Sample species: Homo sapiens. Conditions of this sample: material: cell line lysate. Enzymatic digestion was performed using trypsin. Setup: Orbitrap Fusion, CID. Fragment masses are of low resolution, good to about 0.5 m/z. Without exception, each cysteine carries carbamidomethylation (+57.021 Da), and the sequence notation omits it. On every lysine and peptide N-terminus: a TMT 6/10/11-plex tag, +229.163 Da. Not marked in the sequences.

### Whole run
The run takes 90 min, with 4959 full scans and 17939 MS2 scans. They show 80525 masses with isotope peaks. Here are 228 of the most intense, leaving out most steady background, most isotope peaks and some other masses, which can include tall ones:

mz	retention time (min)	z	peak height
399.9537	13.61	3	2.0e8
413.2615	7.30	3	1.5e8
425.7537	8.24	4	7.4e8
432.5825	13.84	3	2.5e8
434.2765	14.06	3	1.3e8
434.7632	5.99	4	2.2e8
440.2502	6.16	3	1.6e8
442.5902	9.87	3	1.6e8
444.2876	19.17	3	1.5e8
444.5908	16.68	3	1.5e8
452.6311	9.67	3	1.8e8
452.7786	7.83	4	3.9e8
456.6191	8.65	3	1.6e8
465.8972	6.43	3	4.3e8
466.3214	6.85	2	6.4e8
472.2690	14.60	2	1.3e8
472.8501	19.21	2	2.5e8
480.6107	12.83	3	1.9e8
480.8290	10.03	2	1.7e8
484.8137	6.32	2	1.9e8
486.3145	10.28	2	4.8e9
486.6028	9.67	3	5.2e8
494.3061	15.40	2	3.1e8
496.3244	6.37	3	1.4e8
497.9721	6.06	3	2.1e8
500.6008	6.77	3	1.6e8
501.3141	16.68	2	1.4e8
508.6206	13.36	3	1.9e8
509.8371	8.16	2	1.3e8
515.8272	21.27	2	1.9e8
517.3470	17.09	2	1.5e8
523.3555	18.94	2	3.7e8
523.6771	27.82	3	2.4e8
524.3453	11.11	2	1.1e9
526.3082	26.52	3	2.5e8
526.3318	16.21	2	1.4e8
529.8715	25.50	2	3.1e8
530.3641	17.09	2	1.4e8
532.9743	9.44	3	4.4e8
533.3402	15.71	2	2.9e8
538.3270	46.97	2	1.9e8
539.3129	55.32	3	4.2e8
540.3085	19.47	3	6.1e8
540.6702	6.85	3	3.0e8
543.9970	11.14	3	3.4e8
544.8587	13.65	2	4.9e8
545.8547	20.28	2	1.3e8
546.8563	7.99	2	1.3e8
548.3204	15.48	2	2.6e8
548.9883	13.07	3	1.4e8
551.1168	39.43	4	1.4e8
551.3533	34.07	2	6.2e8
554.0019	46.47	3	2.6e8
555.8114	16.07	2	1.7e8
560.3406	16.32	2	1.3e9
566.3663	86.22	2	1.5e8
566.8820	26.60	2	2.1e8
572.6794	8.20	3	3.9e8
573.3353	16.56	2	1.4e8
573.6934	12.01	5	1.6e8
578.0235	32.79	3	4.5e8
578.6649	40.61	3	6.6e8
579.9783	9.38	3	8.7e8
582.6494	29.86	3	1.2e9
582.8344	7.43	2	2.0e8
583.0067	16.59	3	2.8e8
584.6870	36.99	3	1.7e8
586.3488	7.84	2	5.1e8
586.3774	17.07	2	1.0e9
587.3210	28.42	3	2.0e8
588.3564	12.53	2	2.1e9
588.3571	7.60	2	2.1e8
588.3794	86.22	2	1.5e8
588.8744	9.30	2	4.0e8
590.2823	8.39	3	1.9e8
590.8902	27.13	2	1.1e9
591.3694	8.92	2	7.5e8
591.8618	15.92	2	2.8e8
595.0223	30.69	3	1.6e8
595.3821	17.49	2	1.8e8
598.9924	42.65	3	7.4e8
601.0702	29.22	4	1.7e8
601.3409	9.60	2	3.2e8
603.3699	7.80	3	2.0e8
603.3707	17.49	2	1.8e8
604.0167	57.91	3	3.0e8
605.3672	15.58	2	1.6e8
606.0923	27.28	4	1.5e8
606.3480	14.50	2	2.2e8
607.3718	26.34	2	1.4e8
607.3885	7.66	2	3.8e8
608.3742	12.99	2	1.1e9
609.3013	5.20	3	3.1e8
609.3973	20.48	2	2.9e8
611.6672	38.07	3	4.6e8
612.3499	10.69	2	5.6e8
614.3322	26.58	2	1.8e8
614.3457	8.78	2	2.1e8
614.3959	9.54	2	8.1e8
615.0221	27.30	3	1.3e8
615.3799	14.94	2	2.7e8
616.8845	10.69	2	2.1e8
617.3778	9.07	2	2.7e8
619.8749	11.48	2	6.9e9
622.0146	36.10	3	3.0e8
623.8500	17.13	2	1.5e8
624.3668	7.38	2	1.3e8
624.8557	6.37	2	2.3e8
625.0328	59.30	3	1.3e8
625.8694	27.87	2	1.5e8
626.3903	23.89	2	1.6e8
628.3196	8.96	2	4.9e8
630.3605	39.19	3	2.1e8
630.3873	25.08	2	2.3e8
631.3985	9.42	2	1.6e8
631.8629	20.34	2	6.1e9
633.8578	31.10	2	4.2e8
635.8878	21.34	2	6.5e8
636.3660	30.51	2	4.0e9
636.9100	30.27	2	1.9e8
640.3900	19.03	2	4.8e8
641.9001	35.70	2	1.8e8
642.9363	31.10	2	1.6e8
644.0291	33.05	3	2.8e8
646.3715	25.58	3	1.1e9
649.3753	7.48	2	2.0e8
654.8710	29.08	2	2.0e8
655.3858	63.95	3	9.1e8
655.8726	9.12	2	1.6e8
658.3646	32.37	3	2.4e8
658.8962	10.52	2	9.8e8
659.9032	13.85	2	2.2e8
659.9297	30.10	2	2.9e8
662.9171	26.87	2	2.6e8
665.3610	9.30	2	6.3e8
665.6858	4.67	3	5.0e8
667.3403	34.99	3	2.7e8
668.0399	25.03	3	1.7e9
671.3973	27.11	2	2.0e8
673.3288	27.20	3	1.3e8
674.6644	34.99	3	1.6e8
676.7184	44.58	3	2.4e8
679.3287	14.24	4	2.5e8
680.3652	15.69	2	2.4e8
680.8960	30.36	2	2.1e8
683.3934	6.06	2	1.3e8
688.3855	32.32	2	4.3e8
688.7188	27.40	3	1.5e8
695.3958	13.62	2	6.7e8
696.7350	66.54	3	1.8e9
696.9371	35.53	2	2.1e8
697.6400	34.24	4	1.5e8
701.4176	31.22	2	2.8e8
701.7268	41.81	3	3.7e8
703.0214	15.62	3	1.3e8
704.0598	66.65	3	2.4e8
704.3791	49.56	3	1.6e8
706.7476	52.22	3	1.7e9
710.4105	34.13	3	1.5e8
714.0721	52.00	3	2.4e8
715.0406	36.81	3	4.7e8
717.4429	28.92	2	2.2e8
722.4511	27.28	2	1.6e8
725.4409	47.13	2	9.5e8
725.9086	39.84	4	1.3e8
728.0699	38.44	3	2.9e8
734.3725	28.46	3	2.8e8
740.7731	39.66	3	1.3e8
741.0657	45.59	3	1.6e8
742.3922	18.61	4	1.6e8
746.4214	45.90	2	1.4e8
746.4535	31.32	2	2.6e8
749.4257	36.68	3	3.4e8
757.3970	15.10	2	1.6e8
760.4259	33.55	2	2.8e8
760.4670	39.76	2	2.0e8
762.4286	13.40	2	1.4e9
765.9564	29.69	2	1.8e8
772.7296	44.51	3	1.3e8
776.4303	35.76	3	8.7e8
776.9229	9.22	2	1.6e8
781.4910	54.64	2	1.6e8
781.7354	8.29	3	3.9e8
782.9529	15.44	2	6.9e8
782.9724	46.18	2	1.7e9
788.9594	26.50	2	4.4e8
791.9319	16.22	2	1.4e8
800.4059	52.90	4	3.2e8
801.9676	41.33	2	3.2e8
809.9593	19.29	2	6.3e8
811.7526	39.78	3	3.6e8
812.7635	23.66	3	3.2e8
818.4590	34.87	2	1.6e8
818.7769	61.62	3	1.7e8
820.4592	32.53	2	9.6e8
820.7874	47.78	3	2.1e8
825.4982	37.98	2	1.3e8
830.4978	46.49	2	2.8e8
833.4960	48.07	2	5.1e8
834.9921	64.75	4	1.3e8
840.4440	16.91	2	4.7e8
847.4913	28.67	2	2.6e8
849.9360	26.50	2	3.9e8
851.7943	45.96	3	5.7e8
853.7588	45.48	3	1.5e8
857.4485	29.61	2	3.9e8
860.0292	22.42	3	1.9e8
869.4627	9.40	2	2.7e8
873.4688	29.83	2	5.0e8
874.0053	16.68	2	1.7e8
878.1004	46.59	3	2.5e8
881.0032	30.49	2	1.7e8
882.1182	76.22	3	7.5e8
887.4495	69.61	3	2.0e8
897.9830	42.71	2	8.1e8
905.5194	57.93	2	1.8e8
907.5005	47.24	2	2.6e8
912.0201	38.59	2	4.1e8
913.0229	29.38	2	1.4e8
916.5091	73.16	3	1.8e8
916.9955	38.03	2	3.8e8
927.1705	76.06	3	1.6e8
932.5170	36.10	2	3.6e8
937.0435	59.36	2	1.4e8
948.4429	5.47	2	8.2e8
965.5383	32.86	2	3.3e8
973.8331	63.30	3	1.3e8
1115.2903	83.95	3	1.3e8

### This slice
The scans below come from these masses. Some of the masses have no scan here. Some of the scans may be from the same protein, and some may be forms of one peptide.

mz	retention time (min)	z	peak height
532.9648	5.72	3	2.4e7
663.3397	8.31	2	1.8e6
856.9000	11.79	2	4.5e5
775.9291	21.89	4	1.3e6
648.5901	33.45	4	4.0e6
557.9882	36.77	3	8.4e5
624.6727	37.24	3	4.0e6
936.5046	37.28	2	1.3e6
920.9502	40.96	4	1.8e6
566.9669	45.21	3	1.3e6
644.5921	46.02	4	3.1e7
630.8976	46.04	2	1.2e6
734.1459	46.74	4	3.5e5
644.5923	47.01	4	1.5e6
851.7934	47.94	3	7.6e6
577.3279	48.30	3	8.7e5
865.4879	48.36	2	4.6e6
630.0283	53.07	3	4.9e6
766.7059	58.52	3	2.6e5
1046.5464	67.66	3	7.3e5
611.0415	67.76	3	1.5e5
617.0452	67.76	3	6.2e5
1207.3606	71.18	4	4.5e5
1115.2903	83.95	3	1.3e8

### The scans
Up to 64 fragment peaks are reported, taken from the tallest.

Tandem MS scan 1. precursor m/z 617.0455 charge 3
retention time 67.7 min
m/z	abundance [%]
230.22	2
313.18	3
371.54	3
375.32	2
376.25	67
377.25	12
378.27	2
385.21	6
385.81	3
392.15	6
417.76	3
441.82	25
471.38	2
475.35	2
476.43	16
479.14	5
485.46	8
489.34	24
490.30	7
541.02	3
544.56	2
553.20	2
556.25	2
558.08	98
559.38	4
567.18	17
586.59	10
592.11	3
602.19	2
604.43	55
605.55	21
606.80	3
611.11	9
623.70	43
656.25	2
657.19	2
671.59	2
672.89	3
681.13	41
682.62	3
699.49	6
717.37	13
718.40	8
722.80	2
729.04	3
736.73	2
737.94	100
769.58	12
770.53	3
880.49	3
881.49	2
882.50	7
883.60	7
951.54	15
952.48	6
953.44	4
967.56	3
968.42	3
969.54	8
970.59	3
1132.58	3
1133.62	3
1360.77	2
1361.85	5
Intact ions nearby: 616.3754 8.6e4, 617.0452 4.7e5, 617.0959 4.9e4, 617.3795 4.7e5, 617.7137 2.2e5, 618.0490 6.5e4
Possible identities:
  LAQNILSYLDLK 0.99
Annotated peaks:
y1+ 376.25
y1+ isotope 377.25
b6++ 441.82
y2-H2O+ 471.38
b7-H2O++ 476.43
b7++ 485.46
y2+ 489.34
y2+ isotope 490.30
y7++ 541.02
b8-H2O++ 558.08
b8++ 567.18
y3+ 604.43
y3+ isotope 605.55
parent-H2O+++ 611.11
b9++ 623.70
b10++ 681.13
y4-H2O+ 699.49
y4+ 717.37
b5+ 769.58
b5+ isotope 770.53
y5+ 880.49
b6+ 882.50
b7-H2O+ 951.54
b7-H2O+ isotope 952.48
y6+ 967.56
b7+ 969.54
b7+ isotope 970.59
b8+ 1132.58
b10+ 1360.77

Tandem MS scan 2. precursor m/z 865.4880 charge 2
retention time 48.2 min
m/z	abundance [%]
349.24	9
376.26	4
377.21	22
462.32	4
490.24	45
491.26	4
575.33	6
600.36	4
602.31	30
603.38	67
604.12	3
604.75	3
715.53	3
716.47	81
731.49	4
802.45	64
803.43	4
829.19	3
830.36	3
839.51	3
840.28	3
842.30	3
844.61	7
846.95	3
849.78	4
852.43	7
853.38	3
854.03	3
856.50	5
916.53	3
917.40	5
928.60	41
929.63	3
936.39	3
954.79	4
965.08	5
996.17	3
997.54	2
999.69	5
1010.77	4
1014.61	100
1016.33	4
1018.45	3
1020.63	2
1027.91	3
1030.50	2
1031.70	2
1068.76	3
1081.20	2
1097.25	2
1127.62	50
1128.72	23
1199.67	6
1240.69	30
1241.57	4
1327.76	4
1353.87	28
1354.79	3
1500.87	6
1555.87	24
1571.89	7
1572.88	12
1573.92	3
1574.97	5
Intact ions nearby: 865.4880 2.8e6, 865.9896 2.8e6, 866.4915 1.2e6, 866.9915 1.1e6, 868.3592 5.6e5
Possible identities:
  FLLLPDAEAQLDR 0.99
Annotated peaks:
a1+ 349.24
b1+ 377.21
a2+ 462.32
b2+ 490.24
b2+ isotope 491.26
y5+ 602.31
b3+ 603.38
b4+ 716.47
y6+ 731.49
y7+ 802.45
y7+ isotope 803.43
parent-H2O++ 856.50
y8+ 917.40
b6+ 928.60
b6+ isotope 929.63
y9-NH3+ 997.54
b7+ 999.69
y9+ 1014.61
y10+ 1127.62
b8+ 1128.72
b9+ 1199.67
y11+ 1240.69
y11+ isotope 1241.57
b10+ 1327.76
y12+ 1353.87
y12+ isotope 1354.79
b12+ 1555.87

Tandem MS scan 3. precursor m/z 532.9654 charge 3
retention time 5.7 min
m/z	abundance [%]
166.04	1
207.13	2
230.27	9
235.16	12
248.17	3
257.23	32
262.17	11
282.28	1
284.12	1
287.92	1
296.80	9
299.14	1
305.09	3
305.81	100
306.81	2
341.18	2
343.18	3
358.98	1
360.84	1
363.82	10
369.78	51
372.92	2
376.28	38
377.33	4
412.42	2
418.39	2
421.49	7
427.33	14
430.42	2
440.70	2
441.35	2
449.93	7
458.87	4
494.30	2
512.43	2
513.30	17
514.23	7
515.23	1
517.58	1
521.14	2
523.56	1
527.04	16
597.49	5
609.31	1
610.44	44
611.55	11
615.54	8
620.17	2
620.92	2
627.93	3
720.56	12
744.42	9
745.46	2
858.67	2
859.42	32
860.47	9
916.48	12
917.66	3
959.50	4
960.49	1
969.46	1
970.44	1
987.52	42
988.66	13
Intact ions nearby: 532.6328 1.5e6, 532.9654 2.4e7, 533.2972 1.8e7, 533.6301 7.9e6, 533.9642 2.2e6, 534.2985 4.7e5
Possible identities:
  IGNTEDGAPHK 0.99
Annotated peaks:
y2++ 257.23
y3++ 305.81
b1+ 343.18
b5-H2O++ 363.82
y5++ 369.78
b5++ 372.92
y1+ 376.28
y1+ isotope 377.33
y6++ 427.33
b7-H2O++ 449.93
b7++ 458.87
y2+ 513.30
parent-H2O+++ 527.04
b4-H2O+ 597.49
y3+ 610.44
b4+ 615.54
y10++ 627.93
b5+ 744.42
b5+ isotope 745.46
b6+ 859.42
b6+ isotope 860.47
b7+ 916.48
b7+ isotope 917.66
b8+ 987.52
b8+ isotope 988.66

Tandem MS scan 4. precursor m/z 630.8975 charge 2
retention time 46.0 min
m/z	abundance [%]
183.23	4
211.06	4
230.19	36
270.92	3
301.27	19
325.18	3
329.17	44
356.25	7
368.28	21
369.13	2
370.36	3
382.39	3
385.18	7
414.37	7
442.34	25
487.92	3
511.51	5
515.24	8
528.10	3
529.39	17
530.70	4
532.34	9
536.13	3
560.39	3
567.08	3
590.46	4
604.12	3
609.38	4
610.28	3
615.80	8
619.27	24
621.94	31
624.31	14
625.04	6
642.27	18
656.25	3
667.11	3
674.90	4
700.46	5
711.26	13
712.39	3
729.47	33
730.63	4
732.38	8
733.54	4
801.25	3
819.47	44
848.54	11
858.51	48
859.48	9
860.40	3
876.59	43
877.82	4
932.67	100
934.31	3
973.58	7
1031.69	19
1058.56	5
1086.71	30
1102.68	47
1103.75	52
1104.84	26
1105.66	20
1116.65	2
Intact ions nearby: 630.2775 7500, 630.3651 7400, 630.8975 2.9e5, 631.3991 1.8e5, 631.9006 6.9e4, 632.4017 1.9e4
Possible identities:
  VLSLSFPIR 0.99
Annotated peaks:
a1+ 301.27
b1+ 329.17
y3-NH3+ 368.28
y3-NH3+ isotope 369.13
y3+ 385.18
a2+ 414.37
b2+ 442.34
y4-NH3+ 515.24
b3+ 529.39
y4+ 532.34
y5+ 619.27
parent-H2O++ 621.94
b4-H2O+ 624.31
b5+ 729.47
b5+ isotope 730.63
y6+ 732.38
y6+ isotope 733.54
y7+ 819.47
a6+ 848.54
b6-H2O+ 858.51
b6-H2O+ isotope 859.48
b6+ 876.59
y8+ 932.67
b7+ 973.58
b8+ 1086.71

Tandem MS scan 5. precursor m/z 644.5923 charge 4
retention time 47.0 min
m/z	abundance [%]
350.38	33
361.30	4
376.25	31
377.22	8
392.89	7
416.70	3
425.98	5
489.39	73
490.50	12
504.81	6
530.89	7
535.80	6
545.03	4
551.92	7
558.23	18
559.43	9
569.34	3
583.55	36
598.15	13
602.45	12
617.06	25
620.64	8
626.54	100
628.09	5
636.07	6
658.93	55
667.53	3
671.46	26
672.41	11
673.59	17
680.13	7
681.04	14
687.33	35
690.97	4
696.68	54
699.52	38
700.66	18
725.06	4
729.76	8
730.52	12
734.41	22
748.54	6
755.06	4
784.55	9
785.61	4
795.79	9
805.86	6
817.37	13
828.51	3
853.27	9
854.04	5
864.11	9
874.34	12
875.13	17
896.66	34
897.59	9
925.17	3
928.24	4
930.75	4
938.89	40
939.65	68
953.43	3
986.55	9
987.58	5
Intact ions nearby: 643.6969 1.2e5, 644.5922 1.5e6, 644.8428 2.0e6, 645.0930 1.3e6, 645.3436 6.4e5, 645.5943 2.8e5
Possible identities:
  NVDLLSDMVQEHDEPILK with a sodium ion in place of a proton (+21.982 Da) (unlocalised) 0.90
Annotated peaks:
y4++ 350.38
y1+ 376.25
y1+ isotope 377.22
y2+ 489.39
y2+ isotope 490.50
y7++ 551.92
b3+ 558.23
y13+++ 598.15
y3+ 602.45
b4+ or y9-H2O++ 671.46
y4+ 699.52
y4+ isotope 700.66
y10++ 729.76
b5+ 784.55
b5+ isotope 785.61
y11++ 795.79
b12++ 805.86
y5+ 828.51
y12++ 853.27
b13++ 874.34
y13++ 896.66
b14++ 938.89
b7+ 986.55

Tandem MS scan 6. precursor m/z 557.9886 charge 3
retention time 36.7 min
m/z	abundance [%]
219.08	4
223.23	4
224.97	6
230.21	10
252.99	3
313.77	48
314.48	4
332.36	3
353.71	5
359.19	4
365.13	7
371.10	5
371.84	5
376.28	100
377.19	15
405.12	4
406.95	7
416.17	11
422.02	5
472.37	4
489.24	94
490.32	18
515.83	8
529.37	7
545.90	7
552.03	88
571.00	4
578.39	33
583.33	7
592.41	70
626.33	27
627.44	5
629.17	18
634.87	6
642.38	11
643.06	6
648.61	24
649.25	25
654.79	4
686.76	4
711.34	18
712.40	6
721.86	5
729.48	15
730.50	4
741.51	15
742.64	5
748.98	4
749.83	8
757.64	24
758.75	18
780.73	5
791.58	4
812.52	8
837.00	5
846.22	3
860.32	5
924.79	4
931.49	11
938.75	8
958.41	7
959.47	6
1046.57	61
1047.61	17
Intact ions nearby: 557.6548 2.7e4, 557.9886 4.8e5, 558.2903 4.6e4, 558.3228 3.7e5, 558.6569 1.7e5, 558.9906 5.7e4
Possible identities:
  ADILSMADHLK 0.99
Annotated peaks:
y3++ 313.77
y1-NH3+ 359.19
y1+ 376.28
y1+ isotope 377.19
y5++ 406.95
b2+ 416.17
y2+ 489.24
y2+ isotope 490.32
y7++ 515.83
b3+ 529.37
parent-H2O+++ 552.03
b9++ 592.41
y3+ 626.33
y3+ isotope 627.44
y9++ 629.17
b4+ 642.38
b10++ 649.25
b5-H2O+ 711.34
b5-H2O+ isotope 712.40
b5+ 729.48
b5+ isotope 730.50
y4+ 741.51
y4+ isotope 742.64
y5+ 812.52
b6+ 860.32
b7+ 931.49
b8+ 1046.57
b8+ isotope 1047.61

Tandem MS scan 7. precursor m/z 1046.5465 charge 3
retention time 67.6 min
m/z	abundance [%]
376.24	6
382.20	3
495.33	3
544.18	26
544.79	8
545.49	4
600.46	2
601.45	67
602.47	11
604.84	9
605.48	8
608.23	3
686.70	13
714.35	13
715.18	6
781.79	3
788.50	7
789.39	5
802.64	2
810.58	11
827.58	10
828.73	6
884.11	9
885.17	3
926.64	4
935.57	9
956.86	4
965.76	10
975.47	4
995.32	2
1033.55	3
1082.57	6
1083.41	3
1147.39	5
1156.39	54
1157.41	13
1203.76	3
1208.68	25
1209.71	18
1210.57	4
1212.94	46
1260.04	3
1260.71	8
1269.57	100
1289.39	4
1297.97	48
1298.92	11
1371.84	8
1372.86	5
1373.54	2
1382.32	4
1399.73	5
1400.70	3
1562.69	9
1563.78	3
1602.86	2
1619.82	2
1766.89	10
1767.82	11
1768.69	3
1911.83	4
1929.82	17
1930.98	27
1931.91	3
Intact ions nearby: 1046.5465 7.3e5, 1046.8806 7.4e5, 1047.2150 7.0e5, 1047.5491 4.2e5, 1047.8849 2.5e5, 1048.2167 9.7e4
Possible identities:
  VSDSGLFFDDSYGFYPGQVLIGPAK 0.99
Annotated peaks:
y1+ 376.24
y3+ 544.18
b4-H2O+ 600.46
y4+ 601.45
y4+ isotope 602.47
y10++ 604.84
y11++ 686.70
y5+ 714.35
y5+ isotope 715.18
b12++ 781.79
b13++ or y6-NH3+ 810.58
y6+ 827.58
y6+ isotope 828.73
b14++ 884.11
y7+ 926.64
b7+ 935.57
b15++ 965.76
b17-H2O++ 1033.55
b8+ 1082.57
b8+ isotope 1083.41
b19++ 1156.39
b20-H2O++ 1203.76
y10+ 1208.68
y10+ isotope 1209.71
b20++ 1212.94
b21++ 1269.57
b22++ 1297.97
y11+ 1371.84
b11+ 1399.73
b11+ isotope 1400.70
b12+ 1562.69
b12+ isotope 1563.78
b13+ 1619.82
b14+ 1766.89
b14+ isotope 1767.82
b15-H2O+ 1911.83
b15+ 1929.82

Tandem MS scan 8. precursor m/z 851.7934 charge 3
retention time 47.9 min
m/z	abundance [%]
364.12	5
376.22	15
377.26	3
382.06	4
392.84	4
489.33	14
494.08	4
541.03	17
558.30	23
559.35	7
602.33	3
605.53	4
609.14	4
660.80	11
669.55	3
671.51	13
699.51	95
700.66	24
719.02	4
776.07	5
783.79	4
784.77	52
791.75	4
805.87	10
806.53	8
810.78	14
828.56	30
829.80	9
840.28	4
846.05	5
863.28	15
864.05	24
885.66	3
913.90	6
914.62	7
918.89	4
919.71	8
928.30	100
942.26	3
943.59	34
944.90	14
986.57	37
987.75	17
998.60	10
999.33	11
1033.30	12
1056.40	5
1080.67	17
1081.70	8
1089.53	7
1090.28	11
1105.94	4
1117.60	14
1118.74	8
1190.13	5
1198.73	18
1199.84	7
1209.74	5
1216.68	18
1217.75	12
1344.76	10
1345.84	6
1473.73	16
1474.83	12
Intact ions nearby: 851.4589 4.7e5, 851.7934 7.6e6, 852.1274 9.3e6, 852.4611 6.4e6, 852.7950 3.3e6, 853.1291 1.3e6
Compared with scan 5, the neutral mass is about 21.98 Da lighter. The peaks in common include that scan's b3+, b7+, b12++, y1+, y2+, y3+, y4+ and y5+. Shifted by that mass, divided by the ion's charge: scan 5's b13++ to 863.28, b14++ to 928.30, y7++ to 541.03, y10++ to 719.02, y11++ to 784.77.
Possible identities:
  NVDLLSDMVQEHDEPILK 0.99
Annotated peaks:
y1+ 376.22
y1+ isotope 377.26
y2+ 489.33
y7++ 541.03
b3+ 558.30
b3+ isotope 559.35
y3+ 602.33
y8++ 605.53
y9++ 669.55
b4+ 671.51
y4+ 699.51
y4+ isotope 700.66
y10++ 719.02
y11++ 784.77
b12++ 805.87
y5+ 828.56
b13++ 863.28
y13++ 885.66
b14++ 928.30
y14++ 942.26
y6+ 943.59
b7+ 986.57
b7+ isotope 987.75
y15++ 998.60
b16++ 1033.30
y7+ 1080.67
y7+ isotope 1081.70
b8+ 1117.60
b8+ isotope 1118.74
b9-H2O+ 1198.73
b9-H2O+ isotope 1199.84
y8+ 1209.74
b9+ 1216.68
b9+ isotope 1217.75
b10+ 1344.76
b10+ isotope 1345.84
b11+ 1473.73
b11+ isotope 1474.83

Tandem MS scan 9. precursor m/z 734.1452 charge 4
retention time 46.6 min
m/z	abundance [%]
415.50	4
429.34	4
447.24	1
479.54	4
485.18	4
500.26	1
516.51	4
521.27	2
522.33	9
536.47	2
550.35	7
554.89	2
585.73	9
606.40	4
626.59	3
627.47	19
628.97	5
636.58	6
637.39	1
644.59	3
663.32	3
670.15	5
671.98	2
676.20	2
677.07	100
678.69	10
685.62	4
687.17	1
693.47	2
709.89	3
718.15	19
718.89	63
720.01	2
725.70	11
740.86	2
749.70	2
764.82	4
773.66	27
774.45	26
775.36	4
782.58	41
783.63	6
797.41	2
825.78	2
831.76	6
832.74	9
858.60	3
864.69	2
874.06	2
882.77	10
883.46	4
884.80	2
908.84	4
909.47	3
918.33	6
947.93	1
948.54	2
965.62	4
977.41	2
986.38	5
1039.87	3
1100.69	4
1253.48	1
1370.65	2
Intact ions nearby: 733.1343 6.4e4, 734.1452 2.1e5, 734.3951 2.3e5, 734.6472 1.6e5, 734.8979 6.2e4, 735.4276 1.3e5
Possible identities:
  LNATN[+0.9840]IELATVQPGQNFHMFTK 0.55
  LN[+0.9840]ATNIELATVQPGQNFHMFTK 0.35
Annotated peaks (top candidate):
y11+++ 522.33
b9++ 585.73
b11-H2O++ 677.07
y11-H2O++ 773.66
y11++ 782.58
y13++ 882.77
b7+ 986.38
b11+ 1370.65

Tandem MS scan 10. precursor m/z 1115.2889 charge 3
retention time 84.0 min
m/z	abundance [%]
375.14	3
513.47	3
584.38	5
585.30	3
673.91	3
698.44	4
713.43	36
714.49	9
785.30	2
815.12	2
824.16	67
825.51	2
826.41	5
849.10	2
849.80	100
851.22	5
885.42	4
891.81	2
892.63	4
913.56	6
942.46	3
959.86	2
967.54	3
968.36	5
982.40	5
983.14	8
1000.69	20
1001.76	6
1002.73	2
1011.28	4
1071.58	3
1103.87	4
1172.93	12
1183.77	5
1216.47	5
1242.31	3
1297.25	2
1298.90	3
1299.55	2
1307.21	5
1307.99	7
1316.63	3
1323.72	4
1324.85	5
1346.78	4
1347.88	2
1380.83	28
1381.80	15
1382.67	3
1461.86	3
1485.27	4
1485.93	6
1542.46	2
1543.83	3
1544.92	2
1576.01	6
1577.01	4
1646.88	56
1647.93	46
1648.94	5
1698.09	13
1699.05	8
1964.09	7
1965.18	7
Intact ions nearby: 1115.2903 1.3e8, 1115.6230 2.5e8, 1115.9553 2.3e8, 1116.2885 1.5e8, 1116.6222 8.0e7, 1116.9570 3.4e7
Possible identities:
  LVAAPLFELYDNAPGYGPIISSLPQLLSR 0.99
Annotated peaks:
y3+ 375.14
b3+ 513.47
b4+ 584.38
y6+ 713.43
y6+ isotope 714.49
b13++ 824.16
y7+ 826.41
y16++ 849.80
y8+ 913.56
y9+ 1000.69
y9+ isotope 1001.76
b17++ 1011.28
b20++ 1172.93
b9+ 1183.77
b23-H2O++ 1307.21
b10+ 1346.78
b10+ isotope 1347.88
y13+ 1380.83
y13+ isotope 1381.80
b11+ 1461.86
b26++ 1485.27
y14+ 1543.83
y14+ isotope 1544.92
b12+ 1576.01
b12+ isotope 1577.01
b13+ 1646.88
b13+ isotope 1647.93
y16+ 1698.09
y16+ isotope 1699.05
b16+ 1964.09
b16+ isotope 1965.18

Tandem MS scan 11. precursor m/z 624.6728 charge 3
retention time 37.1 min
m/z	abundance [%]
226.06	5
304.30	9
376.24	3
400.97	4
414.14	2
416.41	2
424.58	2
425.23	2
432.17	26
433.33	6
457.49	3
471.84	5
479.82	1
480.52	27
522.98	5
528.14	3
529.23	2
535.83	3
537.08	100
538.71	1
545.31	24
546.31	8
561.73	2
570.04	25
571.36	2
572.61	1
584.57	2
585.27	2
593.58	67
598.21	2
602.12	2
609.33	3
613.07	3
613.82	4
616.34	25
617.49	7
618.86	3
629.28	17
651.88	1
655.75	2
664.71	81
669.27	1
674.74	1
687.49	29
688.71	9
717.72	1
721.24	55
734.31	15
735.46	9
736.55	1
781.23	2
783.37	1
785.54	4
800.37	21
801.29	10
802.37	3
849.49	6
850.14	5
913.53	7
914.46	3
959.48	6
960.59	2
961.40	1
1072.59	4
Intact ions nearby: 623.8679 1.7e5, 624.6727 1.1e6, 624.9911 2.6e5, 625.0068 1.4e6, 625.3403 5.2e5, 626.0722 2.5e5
Possible identities:
  MMQNPQILAALQER 0.99
Annotated peaks:
y2+ 304.30
y7++ 400.97
y3-H2O+ 414.14
y3+ 432.17
y3+ isotope 433.33
y8++ 457.49
b6++ 480.52
b7++ 537.08
y4+ 545.31
y4+ isotope 546.31
y10++ 570.04
b8++ 593.58
y5+ 616.34
y5+ isotope 617.49
b9++ 629.28
b10++ 664.71
y6+ 687.49
b11++ 721.24
b4+ 734.31
b4+ isotope 735.46
y7+ 800.37
y7+ isotope 801.29
b13++ 849.49
y8+ 913.53
y8+ isotope 914.46
b6+ 959.48
b6+ isotope 960.59
b7+ 1072.59

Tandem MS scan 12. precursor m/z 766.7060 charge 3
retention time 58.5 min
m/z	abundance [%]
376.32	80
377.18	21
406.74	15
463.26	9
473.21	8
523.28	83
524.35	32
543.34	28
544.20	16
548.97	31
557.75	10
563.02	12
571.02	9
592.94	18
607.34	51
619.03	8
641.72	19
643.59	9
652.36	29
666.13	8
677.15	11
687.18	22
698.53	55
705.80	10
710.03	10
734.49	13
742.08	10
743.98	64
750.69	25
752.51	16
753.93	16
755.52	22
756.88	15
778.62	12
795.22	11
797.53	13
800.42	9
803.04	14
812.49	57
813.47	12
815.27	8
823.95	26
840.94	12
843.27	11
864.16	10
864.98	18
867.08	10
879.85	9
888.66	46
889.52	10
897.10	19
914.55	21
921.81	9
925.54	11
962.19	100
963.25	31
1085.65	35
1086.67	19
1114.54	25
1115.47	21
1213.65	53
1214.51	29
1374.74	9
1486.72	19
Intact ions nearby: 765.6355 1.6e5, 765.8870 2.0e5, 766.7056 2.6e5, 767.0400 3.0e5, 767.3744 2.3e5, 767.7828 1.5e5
Possible identities:
  FFDCDSLVCLCEFK 0.99
Annotated peaks:
y1+ 376.32
y4++ 406.74
y5++ 463.26
y2+ 523.28
y6++ 543.34
b7-H2O++ 548.97
b7++ 557.75
y7++ 592.94
b8++ 607.34
y3+ 652.36
b10++ 743.98
y10++ 750.69
y4+ 812.49
y4+ isotope 813.47
b11++ 823.95
b12++ 888.66
b5+ 914.55
y5+ 925.54
b13++ 962.19
y6+ 1085.65
y6+ isotope 1086.67
b7+ 1114.54
b7+ isotope 1115.47
b8+ 1213.65
b8+ isotope 1214.51
b10+ 1486.72

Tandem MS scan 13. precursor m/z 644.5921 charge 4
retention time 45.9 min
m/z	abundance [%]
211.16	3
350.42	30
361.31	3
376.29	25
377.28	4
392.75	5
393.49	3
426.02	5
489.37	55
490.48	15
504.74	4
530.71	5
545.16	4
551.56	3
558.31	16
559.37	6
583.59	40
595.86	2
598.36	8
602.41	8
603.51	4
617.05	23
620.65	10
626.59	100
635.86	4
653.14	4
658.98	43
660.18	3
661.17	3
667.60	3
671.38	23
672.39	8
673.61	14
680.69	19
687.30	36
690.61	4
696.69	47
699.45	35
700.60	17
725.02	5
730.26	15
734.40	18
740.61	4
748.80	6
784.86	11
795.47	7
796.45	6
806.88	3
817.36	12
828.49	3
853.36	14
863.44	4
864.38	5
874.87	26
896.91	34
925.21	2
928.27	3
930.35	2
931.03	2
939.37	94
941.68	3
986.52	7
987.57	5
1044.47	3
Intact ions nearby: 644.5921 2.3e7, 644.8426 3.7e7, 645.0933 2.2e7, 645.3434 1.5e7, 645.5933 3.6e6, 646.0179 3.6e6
Same precursor as scan 5. A modification may sit on another residue here, which would move the fragments between the two sites. The peaks in common include scan 5's y1+, y2+, y3+, y4+, y4++, y5+, y11++ and y13++.
Possible identities:
  NVDLLSDMVQEHDEPILK and a sodium ion in place of a proton (+21.982 Da), position not fixed by the fragments 0.90
Annotated peaks:
y4++ 350.42
y1+ 376.29
y1+ isotope 377.28
y2+ 489.37
y2+ isotope 490.48
b3+ 558.31
b3+ isotope 559.37
y3+ 602.41
y3+ isotope 603.51
b4+ 671.38
b4+ isotope 672.39
y9++ 680.69
y4+ 699.45
y4+ isotope 700.60
y10++ 730.26
y11++ 795.47
b12++ 817.36
y5+ 828.49
y12++ or b6-H2O+ 853.36
b13++ 874.87
y13++ 896.91
b14++ 939.37
b7+ 986.52

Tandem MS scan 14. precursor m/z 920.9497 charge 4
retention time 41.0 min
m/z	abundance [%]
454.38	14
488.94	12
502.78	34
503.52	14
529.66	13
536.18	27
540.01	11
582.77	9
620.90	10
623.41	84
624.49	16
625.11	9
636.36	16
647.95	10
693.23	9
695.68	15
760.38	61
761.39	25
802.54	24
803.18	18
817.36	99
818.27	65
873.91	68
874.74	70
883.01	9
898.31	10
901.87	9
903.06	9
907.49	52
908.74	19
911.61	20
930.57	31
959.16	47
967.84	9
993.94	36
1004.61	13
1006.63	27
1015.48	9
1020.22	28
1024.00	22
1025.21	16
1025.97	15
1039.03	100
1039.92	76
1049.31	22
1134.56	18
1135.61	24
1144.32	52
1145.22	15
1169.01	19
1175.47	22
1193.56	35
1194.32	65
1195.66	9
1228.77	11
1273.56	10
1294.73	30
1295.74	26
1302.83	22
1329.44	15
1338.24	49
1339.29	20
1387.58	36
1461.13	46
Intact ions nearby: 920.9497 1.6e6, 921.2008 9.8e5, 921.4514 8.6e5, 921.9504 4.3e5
Possible identities:
  CMTRPEPGISCDLIGCPLVCGAVFHSCK as its M+1 isotope 0.99
Annotated peaks:
y5++ 454.38
b6++ 502.78
y2+ 536.18
y3+ 623.41
y3+ isotope 624.49
b9++ 636.36
y9++ 647.95
y4+ 760.38
y4+ isotope 761.39
y12++ 802.54
b12++ 817.36
b13++ 873.91
y5+ 907.49
b14++ 930.57
b15++ 959.16
y15++ 967.84
b6+ 1004.61
y6+ 1006.63
b25+++ or y25+++ 1020.22
y16++ 1024.00
b16++ 1039.03
y8+ 1134.56
b18++ 1144.32
b19++ 1193.56
b20++ 1273.56
y9+ 1294.73
y9+ isotope 1295.74
b23++ 1387.58
b24++ 1461.13

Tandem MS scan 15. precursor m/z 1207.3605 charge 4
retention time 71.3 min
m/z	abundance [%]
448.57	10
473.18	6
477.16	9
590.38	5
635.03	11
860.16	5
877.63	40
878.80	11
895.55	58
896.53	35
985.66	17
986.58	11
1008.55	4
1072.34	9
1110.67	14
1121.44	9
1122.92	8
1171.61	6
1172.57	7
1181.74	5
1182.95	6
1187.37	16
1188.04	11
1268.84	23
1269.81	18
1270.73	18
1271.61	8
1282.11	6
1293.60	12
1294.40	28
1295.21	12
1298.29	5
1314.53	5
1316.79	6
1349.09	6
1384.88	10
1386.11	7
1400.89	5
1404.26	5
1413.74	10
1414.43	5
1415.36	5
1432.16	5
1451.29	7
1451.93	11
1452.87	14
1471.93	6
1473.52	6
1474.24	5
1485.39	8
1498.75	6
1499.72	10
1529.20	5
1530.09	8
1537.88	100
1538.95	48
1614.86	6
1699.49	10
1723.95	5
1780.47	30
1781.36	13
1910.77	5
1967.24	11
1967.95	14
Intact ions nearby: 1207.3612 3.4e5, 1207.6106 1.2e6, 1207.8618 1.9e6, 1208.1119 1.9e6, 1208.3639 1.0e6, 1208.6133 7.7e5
Possible identities:
  QDGVLQDWVIDDCIGNWWRPNFEPPQYPYIPAHITK 0.90
Annotated peaks:
y6++ 448.57
b2+ 473.18
y2+ 477.16
y3+ 590.38
y9++ 635.03
y13++ or y6-H2O+ 877.63
y6+ 895.55
y6+ isotope 896.53
b7+ 985.66
b7+ isotope 986.58
y7+ 1008.55
y24+++ or y16++ 1072.34
y25+++ 1110.67
y17++ 1121.44
y9+ 1268.84
y9+ isotope 1269.81
b19++ 1293.60
b11+ 1498.75

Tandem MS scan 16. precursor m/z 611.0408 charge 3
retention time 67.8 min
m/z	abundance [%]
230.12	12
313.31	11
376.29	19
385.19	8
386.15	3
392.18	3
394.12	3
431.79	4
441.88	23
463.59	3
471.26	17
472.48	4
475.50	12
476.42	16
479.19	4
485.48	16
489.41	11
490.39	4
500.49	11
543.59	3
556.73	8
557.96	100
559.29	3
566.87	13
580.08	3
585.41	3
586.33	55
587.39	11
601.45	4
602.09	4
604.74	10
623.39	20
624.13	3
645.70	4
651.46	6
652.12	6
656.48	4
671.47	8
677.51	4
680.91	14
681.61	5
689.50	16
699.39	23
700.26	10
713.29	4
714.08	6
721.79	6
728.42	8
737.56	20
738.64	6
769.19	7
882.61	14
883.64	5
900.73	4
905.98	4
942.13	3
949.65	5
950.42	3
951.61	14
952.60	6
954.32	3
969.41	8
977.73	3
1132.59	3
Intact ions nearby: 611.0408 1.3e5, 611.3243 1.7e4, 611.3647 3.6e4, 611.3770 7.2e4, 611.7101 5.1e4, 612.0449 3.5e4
Against scan 1, this peptide measures about 18.01 Da lighter. The peaks in common include that scan's b6+, b6++, b7++, b8+, b8++, b9++, y1+ and y2+. Moved by the same mass: scan 1's y3+ to 586.33, y4+ to 699.39, y6+ to 949.65.
Possible identities:
  LAQNILSYLD[-18.0106]LK 0.80
Annotated peaks:
y1+ 376.29
y5++ 431.79
b6++ 441.88
y6++ 475.50
b7-H2O++ 476.42
b7++ 485.48
y2+ 489.41
y2+ isotope 490.39
b8-H2O++ 557.96
b8++ 566.87
y3+ 586.33
y3+ isotope 587.39
b9++ 623.39
b4+ 656.48
y4+ 699.39
y4+ isotope 700.26
b11++ 728.42
b6+ 882.61
b6+ isotope 883.64
y6+ 949.65
b7-H2O+ 951.61
b8+ 1132.59

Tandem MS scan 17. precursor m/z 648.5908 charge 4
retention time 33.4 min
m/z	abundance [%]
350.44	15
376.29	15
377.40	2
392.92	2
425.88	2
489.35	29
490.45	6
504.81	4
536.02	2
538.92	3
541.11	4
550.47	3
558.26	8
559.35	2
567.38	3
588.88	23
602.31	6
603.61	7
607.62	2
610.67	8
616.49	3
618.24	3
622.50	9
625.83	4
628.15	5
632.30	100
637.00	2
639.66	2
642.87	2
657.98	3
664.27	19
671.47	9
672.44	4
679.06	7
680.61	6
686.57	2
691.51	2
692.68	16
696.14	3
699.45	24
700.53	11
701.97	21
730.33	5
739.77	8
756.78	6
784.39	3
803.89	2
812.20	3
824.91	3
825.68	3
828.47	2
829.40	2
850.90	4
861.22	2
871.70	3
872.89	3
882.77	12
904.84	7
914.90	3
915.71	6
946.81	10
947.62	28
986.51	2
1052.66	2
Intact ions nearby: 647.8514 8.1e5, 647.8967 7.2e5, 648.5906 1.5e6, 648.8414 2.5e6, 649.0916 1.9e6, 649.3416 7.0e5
Relative to scan 5, this peptide measures about 15.99 Da heavier. The peaks in common include that scan's b3+, b5+, b7+, y1+, y2+, y4+, y4++ and y5+. Shifted by that mass, divided by the ion's charge: that scan's b13++ to 882.77, b14++ to 946.81.
Possible identities:
  NVDLLSDM[+15.9949]VQEHDEPILK with a sodium ion in place of a proton (+21.982 Da); the site is not settled 0.90
Annotated peaks:
y4++ 350.44
y1+ 376.29
y1+ isotope 377.40
y2+ 489.35
y2+ isotope 490.45
b3+ 558.26
b3+ isotope 559.35
b4+ or y9-H2O++ 671.47
y4+ 699.45
y4+ isotope 700.53
b5+ 784.39
b12++ 824.91
y5+ 828.47
b13++ 882.77
b14++ 946.81
b7+ 986.51

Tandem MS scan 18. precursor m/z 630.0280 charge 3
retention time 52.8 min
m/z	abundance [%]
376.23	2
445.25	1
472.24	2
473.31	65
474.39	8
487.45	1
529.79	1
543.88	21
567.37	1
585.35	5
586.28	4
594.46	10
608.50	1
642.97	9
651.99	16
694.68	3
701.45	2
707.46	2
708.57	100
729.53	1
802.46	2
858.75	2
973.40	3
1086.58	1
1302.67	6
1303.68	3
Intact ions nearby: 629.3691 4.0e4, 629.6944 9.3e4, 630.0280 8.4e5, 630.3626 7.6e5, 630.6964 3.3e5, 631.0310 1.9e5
Possible identities:
  ADSLLEDITDIPK 0.99
Annotated peaks:
y1+ 376.23
y2+ 473.31
y2+ isotope 474.39
b8++ 543.88
b9-H2O++ 585.35
b9++ 594.46
b10-H2O++ 642.97
b10++ 651.99
y4+ 701.45
b11++ 708.57
y5+ 802.46
b7+ 973.40
b8+ 1086.58
b10+ 1302.67
b10+ isotope 1303.68

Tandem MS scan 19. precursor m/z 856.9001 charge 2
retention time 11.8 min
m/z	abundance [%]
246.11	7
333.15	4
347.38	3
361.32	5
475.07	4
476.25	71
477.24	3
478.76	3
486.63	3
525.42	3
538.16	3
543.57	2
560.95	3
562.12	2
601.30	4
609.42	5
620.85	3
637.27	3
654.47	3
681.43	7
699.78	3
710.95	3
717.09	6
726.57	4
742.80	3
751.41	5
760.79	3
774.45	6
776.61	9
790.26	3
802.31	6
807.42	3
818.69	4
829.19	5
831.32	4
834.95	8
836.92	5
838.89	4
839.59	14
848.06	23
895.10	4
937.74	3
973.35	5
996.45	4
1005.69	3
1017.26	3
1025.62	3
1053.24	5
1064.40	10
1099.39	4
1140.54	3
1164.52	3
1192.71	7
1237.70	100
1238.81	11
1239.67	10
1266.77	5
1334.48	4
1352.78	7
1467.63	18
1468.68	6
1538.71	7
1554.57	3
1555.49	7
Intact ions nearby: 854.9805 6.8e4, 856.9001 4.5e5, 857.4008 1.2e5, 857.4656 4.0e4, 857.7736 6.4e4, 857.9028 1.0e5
Possible identities:
  MDPSGTFVQCDAR 0.99
Annotated peaks:
y2+ 246.11
a1+ 333.15
b2+ 476.25
b2+ isotope 477.24
parent-H2O++ 848.06
y8+ 996.45
b8+ 1064.40
y10+ 1140.54
b9+ 1192.71
y11+ 1237.70
y11+ isotope 1238.81
b11+ 1467.63
b11+ isotope 1468.68
b12+ 1538.71

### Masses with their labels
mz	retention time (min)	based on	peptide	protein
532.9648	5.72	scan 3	IGNTEDGAPHK	UBE2O
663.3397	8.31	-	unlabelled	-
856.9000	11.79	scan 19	MDPSGTFVQCDAR	PSMA5
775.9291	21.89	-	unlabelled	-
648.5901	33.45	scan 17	NVDLLSDM[+15.9949]VQEHDEPILK, carrying a sodium ion in place of a proton (+21.982 Da) at an undetermined site	NAP1L1
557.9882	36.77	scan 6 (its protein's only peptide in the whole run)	ADILSMADHLK	FBXO30 (rests on one peptide)
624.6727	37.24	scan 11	MMQNPQILAALQER	NAP1L1
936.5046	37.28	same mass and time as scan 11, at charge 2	MMQNPQILAALQER	NAP1L1
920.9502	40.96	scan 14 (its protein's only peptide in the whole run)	CMTRPEPGISCDLIGCPLVCGAVFHSCK as its M+1 isotope	FBXO30 (rests on one peptide)
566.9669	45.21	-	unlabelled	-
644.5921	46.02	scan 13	NVDLLSDMVQEHDEPILK with a sodium ion in place of a proton (+21.982 Da); the site is not settled	NAP1L1
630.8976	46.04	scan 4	VLSLSFPIR	GLUD1 (or a close relative)
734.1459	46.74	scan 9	LNATN[+0.9840]IELATVQPGQNFHMFTK (site uncertain)	PSMA5
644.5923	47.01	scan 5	NVDLLSDMVQEHDEPILK, carrying a sodium ion in place of a proton (+21.982 Da) at an undetermined site	NAP1L1
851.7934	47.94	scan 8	NVDLLSDMVQEHDEPILK	NAP1L1
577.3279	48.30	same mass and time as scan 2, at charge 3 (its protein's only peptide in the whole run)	FLLLPDAEAQLDR	TMEM128 (rests on one peptide)
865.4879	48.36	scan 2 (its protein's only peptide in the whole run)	FLLLPDAEAQLDR	TMEM128 (rests on one peptide)
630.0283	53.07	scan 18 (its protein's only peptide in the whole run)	ADSLLEDITDIPK	FERMT1 (rests on one peptide)
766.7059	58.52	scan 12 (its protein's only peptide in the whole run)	FFDCDSLVCLCEFK	PAK1IP1 (rests on one peptide)
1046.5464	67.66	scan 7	VSDSGLFFDDSYGFYPGQVLIGPAK	UBE2O
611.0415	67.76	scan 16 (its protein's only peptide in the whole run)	LAQNILSYLD[-18.0106]LK (uncertain)	BAG5, if the peptide is right (rests on one peptide)
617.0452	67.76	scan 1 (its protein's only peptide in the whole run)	LAQNILSYLDLK	BAG5 (rests on one peptide)
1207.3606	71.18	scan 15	QDGVLQDWVIDDCIGNWWRPNFEPPQYPYIPAHITK	NUDT21
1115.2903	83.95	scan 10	LVAAPLFELYDNAPGYGPIISSLPQLLSR	NUDT21

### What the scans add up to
- Scans 3 and 7: 2 peptides of (E3-independent) E2 ubiquitin-conjugating enzyme (UBE2O, Q9C0C9). These scans cover residues 247-271 and 662-672 of its 1292 residues.
- Scans 5, 8, 11, 13 and 17: 2 peptides of Nucleosome assembly protein 1-like 1 (NAP1L1, P55209). These scans cover residues 42-55 and 177-194 of its 391 residues.
- Scans 6 and 14: 2 peptides of F-box only protein 30 (FBXO30, Q8TB52). These scans cover residues 18-45 and 695-705 of its 745 residues.
- Scans 9 and 19: 2 peptides of Proteasome subunit alpha type-5 (PSMA5, P28066). These scans cover residues 156-168 and 210-231 of its 241 residues.
- Scans 10 and 15: 2 peptides of Cleavage and polyadenylation specificity factor subunit 5 (NUDT21, O43809). These scans cover residues 132-167 and 193-221 of its 227 residues.